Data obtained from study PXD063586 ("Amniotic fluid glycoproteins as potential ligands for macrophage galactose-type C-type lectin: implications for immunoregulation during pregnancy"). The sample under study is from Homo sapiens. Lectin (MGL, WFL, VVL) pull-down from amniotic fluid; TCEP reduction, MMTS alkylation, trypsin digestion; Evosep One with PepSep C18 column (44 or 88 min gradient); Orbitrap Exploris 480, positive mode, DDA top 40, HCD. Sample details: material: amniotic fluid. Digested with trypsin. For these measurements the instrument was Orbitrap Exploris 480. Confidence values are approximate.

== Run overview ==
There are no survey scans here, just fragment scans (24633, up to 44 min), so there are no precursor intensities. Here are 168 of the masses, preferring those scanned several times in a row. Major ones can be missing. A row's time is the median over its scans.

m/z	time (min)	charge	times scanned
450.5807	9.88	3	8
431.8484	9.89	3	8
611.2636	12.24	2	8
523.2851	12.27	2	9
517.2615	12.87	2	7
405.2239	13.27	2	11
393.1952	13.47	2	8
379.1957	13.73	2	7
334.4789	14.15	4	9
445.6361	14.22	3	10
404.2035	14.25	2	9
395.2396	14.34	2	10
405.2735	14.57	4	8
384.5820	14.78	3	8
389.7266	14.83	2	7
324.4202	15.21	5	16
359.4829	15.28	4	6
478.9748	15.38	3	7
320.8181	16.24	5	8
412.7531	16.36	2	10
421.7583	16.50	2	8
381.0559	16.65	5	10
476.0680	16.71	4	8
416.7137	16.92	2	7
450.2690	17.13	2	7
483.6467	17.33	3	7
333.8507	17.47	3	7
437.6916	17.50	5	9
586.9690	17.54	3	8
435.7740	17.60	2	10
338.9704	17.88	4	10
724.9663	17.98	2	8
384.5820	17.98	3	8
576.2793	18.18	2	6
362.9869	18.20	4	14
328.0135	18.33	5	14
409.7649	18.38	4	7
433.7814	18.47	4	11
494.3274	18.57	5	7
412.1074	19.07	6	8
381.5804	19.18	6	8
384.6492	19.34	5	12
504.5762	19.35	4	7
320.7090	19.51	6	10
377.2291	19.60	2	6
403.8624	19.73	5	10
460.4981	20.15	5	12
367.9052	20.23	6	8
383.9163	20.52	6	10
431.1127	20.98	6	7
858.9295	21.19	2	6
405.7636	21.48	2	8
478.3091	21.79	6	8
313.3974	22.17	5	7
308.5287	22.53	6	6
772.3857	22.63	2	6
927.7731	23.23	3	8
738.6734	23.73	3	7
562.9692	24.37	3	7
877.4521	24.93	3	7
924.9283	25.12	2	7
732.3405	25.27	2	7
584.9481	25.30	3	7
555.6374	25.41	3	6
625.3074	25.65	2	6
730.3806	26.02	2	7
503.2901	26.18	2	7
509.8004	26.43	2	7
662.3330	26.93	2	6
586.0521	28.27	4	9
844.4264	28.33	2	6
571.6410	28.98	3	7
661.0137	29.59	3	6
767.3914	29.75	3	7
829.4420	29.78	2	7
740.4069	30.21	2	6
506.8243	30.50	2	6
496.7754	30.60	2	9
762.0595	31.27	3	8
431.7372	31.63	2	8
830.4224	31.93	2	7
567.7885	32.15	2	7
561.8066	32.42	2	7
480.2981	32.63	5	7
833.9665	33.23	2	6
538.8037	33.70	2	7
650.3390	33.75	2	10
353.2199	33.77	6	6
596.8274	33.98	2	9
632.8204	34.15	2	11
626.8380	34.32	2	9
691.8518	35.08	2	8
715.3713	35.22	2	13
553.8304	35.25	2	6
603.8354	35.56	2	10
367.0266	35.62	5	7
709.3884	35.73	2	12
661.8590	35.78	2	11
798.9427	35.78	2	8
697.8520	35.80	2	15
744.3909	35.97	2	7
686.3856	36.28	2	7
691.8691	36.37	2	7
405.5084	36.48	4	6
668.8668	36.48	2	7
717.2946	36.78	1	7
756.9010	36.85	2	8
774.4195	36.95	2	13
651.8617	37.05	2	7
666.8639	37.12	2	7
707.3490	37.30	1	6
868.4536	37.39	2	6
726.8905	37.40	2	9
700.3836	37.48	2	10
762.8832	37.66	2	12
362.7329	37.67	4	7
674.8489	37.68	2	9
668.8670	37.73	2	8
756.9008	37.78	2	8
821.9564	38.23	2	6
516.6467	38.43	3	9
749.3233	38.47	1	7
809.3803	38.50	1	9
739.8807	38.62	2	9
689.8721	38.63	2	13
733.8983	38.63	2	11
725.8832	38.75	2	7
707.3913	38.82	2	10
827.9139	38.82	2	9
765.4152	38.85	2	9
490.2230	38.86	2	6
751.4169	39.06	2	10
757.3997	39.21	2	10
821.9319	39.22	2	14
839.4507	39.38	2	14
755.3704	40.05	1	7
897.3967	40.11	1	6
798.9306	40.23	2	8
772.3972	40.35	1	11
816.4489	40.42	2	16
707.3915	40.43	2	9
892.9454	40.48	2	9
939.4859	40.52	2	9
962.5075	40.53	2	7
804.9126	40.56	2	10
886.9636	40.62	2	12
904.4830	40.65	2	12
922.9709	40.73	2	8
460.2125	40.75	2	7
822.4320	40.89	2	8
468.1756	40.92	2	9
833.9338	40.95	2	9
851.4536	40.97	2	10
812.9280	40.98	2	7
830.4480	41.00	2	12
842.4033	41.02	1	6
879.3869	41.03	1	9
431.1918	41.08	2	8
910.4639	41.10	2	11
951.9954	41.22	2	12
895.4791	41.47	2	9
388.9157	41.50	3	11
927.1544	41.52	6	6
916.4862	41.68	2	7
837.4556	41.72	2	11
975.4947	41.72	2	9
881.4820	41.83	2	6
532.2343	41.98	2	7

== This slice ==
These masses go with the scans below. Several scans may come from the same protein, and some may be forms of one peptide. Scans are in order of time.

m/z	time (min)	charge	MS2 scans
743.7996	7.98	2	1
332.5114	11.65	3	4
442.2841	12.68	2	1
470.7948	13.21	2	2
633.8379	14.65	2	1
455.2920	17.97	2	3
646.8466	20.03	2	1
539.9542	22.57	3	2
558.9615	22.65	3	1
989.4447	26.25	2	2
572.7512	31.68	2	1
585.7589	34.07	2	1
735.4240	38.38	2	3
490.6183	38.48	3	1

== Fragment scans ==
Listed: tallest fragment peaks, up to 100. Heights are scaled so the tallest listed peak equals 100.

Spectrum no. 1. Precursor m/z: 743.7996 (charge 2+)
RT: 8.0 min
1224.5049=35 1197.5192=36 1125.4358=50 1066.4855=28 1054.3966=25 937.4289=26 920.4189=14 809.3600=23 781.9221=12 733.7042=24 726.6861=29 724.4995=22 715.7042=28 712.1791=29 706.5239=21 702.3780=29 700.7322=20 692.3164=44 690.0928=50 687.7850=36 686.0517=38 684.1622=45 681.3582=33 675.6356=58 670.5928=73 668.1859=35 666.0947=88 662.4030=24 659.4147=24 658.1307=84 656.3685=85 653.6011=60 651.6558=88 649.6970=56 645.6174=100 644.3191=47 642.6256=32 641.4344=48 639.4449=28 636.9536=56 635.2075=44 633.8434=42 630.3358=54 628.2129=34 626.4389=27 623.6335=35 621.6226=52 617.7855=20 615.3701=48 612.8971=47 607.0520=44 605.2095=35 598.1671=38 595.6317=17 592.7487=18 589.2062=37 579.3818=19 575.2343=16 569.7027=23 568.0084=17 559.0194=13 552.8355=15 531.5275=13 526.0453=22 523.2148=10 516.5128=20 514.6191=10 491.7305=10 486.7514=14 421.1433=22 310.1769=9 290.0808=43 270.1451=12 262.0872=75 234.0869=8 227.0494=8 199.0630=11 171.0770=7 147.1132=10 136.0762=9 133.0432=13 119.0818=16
Best hit: no reliable match

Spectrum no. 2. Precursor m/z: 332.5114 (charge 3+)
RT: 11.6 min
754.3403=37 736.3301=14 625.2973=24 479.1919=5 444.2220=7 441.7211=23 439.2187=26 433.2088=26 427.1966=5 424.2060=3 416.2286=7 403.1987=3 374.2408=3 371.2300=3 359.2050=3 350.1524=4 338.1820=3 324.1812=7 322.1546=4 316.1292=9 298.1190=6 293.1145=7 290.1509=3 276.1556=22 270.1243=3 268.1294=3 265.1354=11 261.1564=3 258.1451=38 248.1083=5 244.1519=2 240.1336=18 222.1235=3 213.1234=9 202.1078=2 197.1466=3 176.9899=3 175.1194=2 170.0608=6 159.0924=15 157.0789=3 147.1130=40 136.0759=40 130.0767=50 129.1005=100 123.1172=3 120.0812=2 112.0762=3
Best hit: unidentified

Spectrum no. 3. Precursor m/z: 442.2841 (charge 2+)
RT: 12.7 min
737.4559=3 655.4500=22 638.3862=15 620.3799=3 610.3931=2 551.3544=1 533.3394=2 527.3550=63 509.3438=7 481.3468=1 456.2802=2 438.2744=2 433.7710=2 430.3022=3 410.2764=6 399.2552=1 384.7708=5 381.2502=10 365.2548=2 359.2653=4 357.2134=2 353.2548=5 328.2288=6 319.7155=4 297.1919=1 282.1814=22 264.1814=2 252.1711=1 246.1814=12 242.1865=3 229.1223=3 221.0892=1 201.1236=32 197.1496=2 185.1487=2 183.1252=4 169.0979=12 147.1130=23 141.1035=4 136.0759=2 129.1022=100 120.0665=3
Best hit: DLKPAIVK
Confidence in the match: near certain
Fragment assignments: {"y1-H2O": 129.1022, "int PA-CO": 141.1035, "y1": 147.1130, "int PA": 169.0979, "a2": 201.1236, "int LK": 242.1865, "y2": 246.1814, "y5^2": 264.1814, "int PAI": 282.1814, "int KPA": 297.1919, "y6-NH3^2": 319.7155, "y6^2": 328.2288, "b3": 357.2134, "y3": 359.2653, "int PAIV": 381.2502, "y7^2": 384.7708, "int LKPA": 410.2764, "y4": 430.3022, "parent-NH3^2": 433.7710, "y5": 527.3550, "a6": 610.3931, "b6-H2O": 620.3799, "b6": 638.3862, "y6": 655.4500, "b7": 737.4559}

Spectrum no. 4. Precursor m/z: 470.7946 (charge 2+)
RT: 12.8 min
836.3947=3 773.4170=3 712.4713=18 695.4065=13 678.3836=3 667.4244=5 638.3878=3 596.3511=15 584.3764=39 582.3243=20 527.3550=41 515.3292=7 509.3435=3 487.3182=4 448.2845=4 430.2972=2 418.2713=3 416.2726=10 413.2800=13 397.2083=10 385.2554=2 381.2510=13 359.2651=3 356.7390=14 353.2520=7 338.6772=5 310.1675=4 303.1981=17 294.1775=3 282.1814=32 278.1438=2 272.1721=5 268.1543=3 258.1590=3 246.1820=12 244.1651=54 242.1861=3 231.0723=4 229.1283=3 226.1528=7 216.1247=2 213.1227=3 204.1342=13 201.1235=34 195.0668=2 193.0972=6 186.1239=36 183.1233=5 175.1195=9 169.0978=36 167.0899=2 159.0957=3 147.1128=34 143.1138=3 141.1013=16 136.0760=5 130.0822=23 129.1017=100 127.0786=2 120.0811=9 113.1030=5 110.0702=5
Best hit: not identified

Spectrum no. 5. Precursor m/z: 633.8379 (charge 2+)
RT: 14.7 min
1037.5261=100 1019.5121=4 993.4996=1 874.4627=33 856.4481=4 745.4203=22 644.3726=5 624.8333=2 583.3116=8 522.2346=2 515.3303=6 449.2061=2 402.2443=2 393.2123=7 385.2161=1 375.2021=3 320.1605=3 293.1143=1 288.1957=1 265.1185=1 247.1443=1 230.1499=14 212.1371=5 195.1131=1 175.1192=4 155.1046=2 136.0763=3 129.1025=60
Best hit: TKYETELNLR
Confidence in the match: near certain
Fragment assignments: {"imm. Y": 136.0763, "y1": 175.1192, "b2-H2O": 212.1371, "b2": 230.1499, "int YE-CO": 265.1185, "int YE": 293.1143, "b3-H2O": 375.2021, "y3-NH3": 385.2161, "b3": 393.2123, "y3": 402.2443, "y4": 515.3303, "y9^2": 583.3116, "parent-H2O^2": 624.8333, "y5": 644.3726, "y6": 745.4203, "y7-H2O": 856.4481, "y7": 874.4627, "y8-H2O": 1019.5121, "y8": 1037.5261}

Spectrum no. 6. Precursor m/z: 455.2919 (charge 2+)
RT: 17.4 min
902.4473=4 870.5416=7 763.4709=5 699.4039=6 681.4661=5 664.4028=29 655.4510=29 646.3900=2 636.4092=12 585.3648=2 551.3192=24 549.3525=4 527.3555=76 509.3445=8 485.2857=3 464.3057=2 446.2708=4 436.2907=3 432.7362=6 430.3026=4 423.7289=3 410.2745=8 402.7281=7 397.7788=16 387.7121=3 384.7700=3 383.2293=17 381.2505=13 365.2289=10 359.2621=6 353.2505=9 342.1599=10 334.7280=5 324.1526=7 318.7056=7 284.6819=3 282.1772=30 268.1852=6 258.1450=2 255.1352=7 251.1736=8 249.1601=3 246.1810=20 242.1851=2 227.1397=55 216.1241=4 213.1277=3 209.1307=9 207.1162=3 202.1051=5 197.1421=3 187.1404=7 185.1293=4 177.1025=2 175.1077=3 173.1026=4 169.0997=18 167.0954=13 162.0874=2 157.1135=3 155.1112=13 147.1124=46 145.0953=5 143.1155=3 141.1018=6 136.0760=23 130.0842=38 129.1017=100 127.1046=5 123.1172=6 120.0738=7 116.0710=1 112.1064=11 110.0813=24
Relative to scan 3, the neutral mass is about 26.02 Da heavier. Recurring here: scan 3's y1, y2, y3, y4, y5, y6 and y7^2. Moved by the same mass: that scan's b3 to 383.2293, b6 to 664.4028, b7 to 763.4709.
Best hit: [+26.0157]-DLKPAIVK
Confidence in the match: very likely
Fragment assignments: {"y1-H2O": 129.1017, "y1-NH3": 130.0842, "y1": 147.1124, "int AI": 185.1293, "a2": 227.1397, "int LK": 242.1851, "y2": 246.1810, "b2": 255.1352, "y3": 359.2621, "int PAIV": 381.2505, "b3": 383.2293, "y7^2": 384.7700, "int LKPA": 410.2745, "y4": 430.3026, "y5": 527.3555, "b5": 551.3192, "a6": 636.4092, "b6-H2O": 646.3900, "y6": 655.4510, "b6": 664.4028, "b7": 763.4709}

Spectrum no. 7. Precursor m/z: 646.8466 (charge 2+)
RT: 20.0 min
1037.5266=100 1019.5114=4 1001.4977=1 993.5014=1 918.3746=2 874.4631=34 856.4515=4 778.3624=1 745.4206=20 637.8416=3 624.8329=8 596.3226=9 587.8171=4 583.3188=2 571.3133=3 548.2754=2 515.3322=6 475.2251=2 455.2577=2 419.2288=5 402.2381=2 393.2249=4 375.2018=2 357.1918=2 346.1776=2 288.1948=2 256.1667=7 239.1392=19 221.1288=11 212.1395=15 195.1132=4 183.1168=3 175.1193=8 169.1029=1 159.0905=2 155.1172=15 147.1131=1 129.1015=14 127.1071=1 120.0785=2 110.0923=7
Compared with scan 5, this peptide measures about 26.02 Da heavier. Shared peaks include scan 5's y1, y4, y6, y7, y8 and y9^2. Moved by the same mass: scan 5's b2 to 256.1667, b3 to 419.2288.
Best hit: [+26.0157]-TKYETELNLR
Confidence in the match: toss-up
Fragment assignments: {"y1": 175.1193, "b2-NH3": 239.1392, "b2": 256.1667, "b3": 419.2288, "y4": 515.3322, "b4": 548.2754, "y9^2": 583.3188, "parent-H2O^2": 637.8416, "y6": 745.4206, "b6": 778.3624, "y7-H2O": 856.4515, "y7": 874.4631, "y8-H2O": 1019.5114, "y8": 1037.5266}

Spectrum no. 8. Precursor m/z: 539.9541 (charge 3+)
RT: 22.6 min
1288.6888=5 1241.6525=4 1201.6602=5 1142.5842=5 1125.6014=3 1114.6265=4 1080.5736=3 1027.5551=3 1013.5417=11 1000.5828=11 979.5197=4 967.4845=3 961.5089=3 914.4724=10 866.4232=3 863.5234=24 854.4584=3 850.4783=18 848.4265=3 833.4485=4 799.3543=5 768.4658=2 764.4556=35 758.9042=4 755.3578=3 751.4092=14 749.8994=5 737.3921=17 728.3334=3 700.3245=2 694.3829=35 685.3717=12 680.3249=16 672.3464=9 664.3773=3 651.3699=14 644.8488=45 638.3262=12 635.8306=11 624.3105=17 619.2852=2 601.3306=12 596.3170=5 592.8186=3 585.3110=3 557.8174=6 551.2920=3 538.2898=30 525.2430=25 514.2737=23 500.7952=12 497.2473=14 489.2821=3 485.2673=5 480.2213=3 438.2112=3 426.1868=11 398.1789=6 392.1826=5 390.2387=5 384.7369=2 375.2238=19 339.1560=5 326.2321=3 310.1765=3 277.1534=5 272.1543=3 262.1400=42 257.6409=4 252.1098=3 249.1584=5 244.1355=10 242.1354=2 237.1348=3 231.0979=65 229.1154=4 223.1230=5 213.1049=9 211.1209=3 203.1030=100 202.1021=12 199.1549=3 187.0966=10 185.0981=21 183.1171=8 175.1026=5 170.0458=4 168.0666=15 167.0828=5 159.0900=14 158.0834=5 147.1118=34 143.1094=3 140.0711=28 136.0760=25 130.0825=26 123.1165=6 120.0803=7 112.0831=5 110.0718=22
Best hit: TEVSSNHVLIYLDK
Confidence in the match: near certain
Fragment assignments: {"imm. H": 110.0718, "imm. Y": 136.0760, "y1": 147.1118, "a2": 203.1030, "b2": 231.0979, "int HV": 237.1348, "int IY-CO": 249.1584, "int NH": 252.1098, "y2": 262.1400, "int IY": 277.1534, "y3": 375.2238, "int LIY": 390.2387, "int YLD": 392.1826, "int SNHV": 438.2112, "y8^2": 500.7952, "y4": 538.2898, "y9^2": 557.8174, "y10-NH3^2": 592.8186, "y10^2": 601.3306, "y11^2": 644.8488, "y5": 651.3699, "y12-H2O^2": 685.3717, "y12^2": 694.3829, "y13-H2O^2": 749.8994, "y13^2": 758.9042, "y6": 764.4556, "y7": 863.5234, "b9": 967.4845, "y8": 1000.5828, "b10": 1080.5736, "y9": 1114.6265, "y10": 1201.6602, "y11": 1288.6888}

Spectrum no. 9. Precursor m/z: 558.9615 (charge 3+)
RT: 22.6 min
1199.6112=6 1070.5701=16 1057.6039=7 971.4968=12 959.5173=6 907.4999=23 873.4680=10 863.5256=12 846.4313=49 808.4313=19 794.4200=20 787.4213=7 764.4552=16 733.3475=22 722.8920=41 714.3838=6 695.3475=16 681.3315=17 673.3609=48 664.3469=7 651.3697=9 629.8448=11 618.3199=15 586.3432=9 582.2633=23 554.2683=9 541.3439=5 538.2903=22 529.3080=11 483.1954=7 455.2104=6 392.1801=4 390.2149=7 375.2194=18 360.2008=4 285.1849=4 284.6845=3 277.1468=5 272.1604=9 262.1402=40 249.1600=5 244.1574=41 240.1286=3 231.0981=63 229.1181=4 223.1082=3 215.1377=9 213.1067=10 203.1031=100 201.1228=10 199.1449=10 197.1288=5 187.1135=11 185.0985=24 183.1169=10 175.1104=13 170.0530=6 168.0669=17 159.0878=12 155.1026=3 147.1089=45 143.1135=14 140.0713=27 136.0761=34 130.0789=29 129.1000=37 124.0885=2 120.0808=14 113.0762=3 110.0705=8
Against scan 8, the neutral mass is about 57.02 Da heavier. Recurring here: that scan's b2, y2, y3, y4, y5, y6 and y7. Moved by the same mass, divided by the ion's charge: that scan's y8 to 1057.6039, y8^2 to 529.3080, y10^2 to 629.8448, y11^2 to 673.3609, y12^2 to 722.8920.
Best hit: TEVSSNH[+57.0215]VLIYLDK
Confidence in the match: very likely
Fragment assignments: {"imm. H": 110.0705, "imm. Y": 136.0761, "a2": 203.1031, "b2": 231.0981, "y2": 262.1402, "y3": 375.2194, "int YLD": 392.1801, "int SSNH[+57.0215]": 483.1954, "y8^2": 529.3080, "y4": 538.2903, "y10^2": 629.8448, "y5": 651.3697, "y11-H2O^2": 664.3469, "y11^2": 673.3609, "y12-NH3^2": 714.3838, "y12^2": 722.8920, "y6": 764.4552, "y13^2": 787.4213, "y7": 863.5256, "y8": 1057.6039}

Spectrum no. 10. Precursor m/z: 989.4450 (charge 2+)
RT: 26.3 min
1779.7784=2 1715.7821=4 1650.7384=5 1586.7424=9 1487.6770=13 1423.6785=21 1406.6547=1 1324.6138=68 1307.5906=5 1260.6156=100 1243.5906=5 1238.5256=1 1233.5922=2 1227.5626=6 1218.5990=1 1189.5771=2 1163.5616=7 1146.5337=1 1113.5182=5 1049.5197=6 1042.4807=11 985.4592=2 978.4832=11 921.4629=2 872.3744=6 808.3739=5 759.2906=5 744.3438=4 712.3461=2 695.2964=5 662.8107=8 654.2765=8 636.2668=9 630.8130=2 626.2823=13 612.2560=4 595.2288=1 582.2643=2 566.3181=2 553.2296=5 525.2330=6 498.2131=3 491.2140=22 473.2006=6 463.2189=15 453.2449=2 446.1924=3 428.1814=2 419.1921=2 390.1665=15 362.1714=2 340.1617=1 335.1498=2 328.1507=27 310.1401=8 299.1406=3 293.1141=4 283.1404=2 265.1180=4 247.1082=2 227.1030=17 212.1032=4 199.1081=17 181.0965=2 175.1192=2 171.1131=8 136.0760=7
Best hit: TPEYYPNAGLIM[+15.9949]NYC[+57.0215]R
Confidence in the match: near certain
Fragment assignments: {"imm. Y": 136.0760, "a2": 171.1131, "y1": 175.1192, "b2-H2O": 181.0965, "b2": 199.1081, "int PN": 212.1032, "int PE": 227.1030, "int EY-CO": 265.1180, "int PNA": 283.1404, "int EY": 293.1141, "b3-H2O": 310.1401, "b3": 328.1507, "y2": 335.1498, "int PNAG": 340.1617, "int PEY": 390.1665, "int PNAGL": 453.2449, "a4": 463.2189, "b4-H2O": 473.2006, "b4": 491.2140, "y3": 498.2131, "int PEYY": 553.2296, "y4-NH3": 595.2288, "y4": 612.2560, "a5": 626.2823, "y11-CH4SO^2": 630.8130, "b5-H2O": 636.2668, "b5": 654.2765, "y11^2": 662.8107, "y5-CH4SO": 695.2964, "y12-CH4SO^2": 712.3461, "y12^2": 744.3438, "y5": 759.2906, "y6-CH4SO": 808.3739, "y6": 872.3744, "y7-CH4SO": 921.4629, "y8-CH4SO": 978.4832, "y7": 985.4592, "y8": 1042.4807, "y9-CH4SO": 1049.5197, "y9": 1113.5182, "y10-CH4SO": 1163.5616, "y10": 1227.5626, "y11-CH4SO": 1260.6156, "y11-NH3": 1307.5906, "y11": 1324.6138, "y12-CH4SO": 1423.6785, "y12": 1487.6770, "y13-CH4SO": 1586.7424, "y13": 1650.7384, "y14-CH4SO": 1715.7821, "y14": 1779.7784}

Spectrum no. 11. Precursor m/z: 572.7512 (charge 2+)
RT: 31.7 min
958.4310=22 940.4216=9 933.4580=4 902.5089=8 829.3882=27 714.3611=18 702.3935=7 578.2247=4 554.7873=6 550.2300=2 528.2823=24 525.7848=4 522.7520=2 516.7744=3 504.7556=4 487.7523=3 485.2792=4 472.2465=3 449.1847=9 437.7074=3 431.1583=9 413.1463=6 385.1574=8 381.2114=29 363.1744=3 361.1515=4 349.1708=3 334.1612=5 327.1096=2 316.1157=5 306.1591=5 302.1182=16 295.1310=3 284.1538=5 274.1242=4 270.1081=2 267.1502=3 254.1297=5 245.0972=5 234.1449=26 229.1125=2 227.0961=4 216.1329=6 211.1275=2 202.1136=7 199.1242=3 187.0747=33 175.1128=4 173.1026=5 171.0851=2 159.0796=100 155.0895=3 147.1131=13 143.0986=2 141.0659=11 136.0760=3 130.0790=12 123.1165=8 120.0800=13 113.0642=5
Best hit: DAEDWFFSK
Confidence in the match: near certain
Fragment assignments: {"imm. F": 120.0800, "y1": 147.1131, "y2-H2O": 216.1329, "y2": 234.1449, "b3": 316.1157, "y5-NH3^2": 349.1708, "y3": 381.2114, "int EDW-H2O": 413.1463, "int EDW": 431.1583, "int DWF": 449.1847, "y4": 528.2823, "int EDWF": 578.2247, "y5": 714.3611, "y6": 829.3882, "y7-H2O": 940.4216, "y7": 958.4310}

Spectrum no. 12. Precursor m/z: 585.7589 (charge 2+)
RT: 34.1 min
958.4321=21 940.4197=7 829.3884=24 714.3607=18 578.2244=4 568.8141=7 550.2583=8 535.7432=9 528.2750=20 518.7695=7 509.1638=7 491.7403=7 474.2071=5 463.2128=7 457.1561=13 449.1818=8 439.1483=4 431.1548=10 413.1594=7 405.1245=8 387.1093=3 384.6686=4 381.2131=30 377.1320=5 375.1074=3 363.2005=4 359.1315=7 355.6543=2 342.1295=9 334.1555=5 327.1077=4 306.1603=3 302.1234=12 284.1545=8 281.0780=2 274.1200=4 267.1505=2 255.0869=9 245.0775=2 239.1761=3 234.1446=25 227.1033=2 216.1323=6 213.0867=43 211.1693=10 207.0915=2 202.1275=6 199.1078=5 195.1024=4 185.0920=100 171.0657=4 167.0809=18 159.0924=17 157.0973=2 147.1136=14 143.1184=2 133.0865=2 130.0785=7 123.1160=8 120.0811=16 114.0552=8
Compared with scan 11, the neutral mass is about 26.02 Da heavier. The peaks in common include scan 11's y1, y2, y3, y5, y6 and y7. Moved by the same mass: scan 11's b3 to 342.1295.
Best hit: [+26.0157]-DAEDWFFSK
Confidence in the match: very likely
Fragment assignments: {"a1": 114.0552, "imm. F": 120.0811, "y1": 147.1136, "imm. W": 159.0924, "a2": 185.0920, "b2": 213.0867, "y2-H2O": 216.1323, "y2": 234.1446, "int ED": 245.0775, "int WF-CO": 306.1603, "int WF": 334.1555, "b3": 342.1295, "y3-H2O": 363.2005, "y3": 381.2131, "int EDW": 431.1548, "b4-H2O": 439.1483, "int DWF": 449.1818, "b4": 457.1561, "int EDWF": 578.2244, "y5": 714.3607, "y6": 829.3884, "y7-H2O": 940.4197, "y7": 958.4321}

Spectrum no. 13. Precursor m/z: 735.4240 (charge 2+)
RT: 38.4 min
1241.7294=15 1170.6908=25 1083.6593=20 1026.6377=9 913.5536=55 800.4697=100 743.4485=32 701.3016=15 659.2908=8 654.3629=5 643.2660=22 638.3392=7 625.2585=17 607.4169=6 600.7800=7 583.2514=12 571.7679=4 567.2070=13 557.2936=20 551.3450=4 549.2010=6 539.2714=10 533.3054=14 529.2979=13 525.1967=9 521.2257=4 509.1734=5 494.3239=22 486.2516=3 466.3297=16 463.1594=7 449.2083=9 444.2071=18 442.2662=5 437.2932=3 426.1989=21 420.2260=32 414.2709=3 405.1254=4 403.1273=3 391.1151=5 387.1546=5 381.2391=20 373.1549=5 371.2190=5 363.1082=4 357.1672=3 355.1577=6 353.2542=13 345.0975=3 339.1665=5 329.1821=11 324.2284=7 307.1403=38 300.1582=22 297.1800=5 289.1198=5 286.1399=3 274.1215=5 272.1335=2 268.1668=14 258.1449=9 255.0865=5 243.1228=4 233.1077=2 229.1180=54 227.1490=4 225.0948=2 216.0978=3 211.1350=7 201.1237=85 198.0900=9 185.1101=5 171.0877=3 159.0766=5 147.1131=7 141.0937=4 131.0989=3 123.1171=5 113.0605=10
Best hit: DIASGLIGPLIIC[+57.0215]K
Confidence in the match: near certain
Fragment assignments: {"y1": 147.1131, "int AS": 159.0766, "a2": 201.1237, "int ASG": 216.0978, "b2": 229.1180, "int SGL": 258.1449, "int IGP": 268.1668, "int IC[+57.0215]": 274.1215, "b3": 300.1582, "y2": 307.1403, "int PLI": 324.2284, "int IASG": 329.1821, "y3": 420.2260, "b5-H2O": 426.1989, "b5": 444.2071, "a6": 529.2979, "b6": 557.2936, "y6": 743.4485, "y7": 800.4697, "y8": 913.5536, "y9": 1026.6377, "y10": 1083.6593, "y11": 1170.6908, "y12": 1241.7294}

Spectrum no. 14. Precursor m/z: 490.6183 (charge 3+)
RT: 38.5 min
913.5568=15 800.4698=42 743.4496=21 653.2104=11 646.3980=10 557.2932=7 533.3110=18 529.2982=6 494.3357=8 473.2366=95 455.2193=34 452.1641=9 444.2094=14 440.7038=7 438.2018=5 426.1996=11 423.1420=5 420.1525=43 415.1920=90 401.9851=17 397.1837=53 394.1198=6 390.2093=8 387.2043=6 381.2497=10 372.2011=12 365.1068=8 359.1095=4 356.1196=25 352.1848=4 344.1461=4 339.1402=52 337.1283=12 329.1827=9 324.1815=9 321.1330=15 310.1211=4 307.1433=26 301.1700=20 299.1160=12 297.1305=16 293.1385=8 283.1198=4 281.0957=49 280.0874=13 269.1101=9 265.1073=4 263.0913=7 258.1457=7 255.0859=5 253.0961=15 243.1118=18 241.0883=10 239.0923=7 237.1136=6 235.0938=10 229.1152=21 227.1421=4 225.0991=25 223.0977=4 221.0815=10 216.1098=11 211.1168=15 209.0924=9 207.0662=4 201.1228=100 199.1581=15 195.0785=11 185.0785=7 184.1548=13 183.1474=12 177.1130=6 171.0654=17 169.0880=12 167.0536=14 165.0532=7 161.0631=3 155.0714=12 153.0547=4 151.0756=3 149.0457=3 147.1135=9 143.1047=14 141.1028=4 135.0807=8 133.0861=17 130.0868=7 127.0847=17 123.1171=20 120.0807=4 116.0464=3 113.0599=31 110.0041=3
The same neutral mass as scan 13, in a different charge state and at about the same time. The peaks in common include scan 13's b2, b5, b6, y1, y2, y6, y7 and y8.
Best hit: DIASGLIGPLIIC[+57.0215]K
Confidence in the match: near certain
Fragment assignments: {"y1-NH3": 130.0868, "y1": 147.1135, "a2": 201.1228, "b2": 229.1152, "int SGL": 258.1457, "y2": 307.1433, "int IASG": 329.1827, "int LIGP": 381.2497, "int IIC[+57.0215]": 387.2043, "b5-H2O": 426.1996, "b5": 444.2094, "a6": 529.2982, "y4": 533.3110, "b6": 557.2932, "y5": 646.3980, "y6": 743.4496, "y7": 800.4698, "y8": 913.5568}

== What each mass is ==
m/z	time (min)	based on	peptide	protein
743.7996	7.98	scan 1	unknown	-
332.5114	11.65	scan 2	unknown	-
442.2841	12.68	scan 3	DLKPAIVK	A2M (or a close relative)
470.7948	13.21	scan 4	unknown	-
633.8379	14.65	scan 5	TKYETELNLR	KRT14 (or a close relative), a contaminant
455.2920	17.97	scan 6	[+26.0157]-DLKPAIVK	A2M (or a close relative)
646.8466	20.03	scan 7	[+26.0157]-TKYETELNLR (uncertain)	KRT14 (or a close relative), a contaminant, if the peptide is right
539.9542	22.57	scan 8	TEVSSNHVLIYLDK	A2M
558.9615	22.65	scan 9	TEVSSNH[+57.0215]VLIYLDK	A2M
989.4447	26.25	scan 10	TPEYYPNAGLIM[+15.9949]NYC[+57.0215]R	LPA
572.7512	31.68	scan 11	DAEDWFFSK	KRT17 (or a close relative), a contaminant
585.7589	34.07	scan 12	[+26.0157]-DAEDWFFSK	KRT17 (or a close relative), a contaminant
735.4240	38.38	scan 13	DIASGLIGPLIIC[+57.0215]K	CP
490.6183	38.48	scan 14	DIASGLIGPLIIC[+57.0215]K	CP

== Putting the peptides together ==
- Scans 3, 6, 8 and 9: 2 peptides of Alpha-2-macroglobulin (A2M, P01023). These scans cover residues 1408-1421 and 1441-1448 of its 1474 residues. 1 of the peptides could also come from a close relative.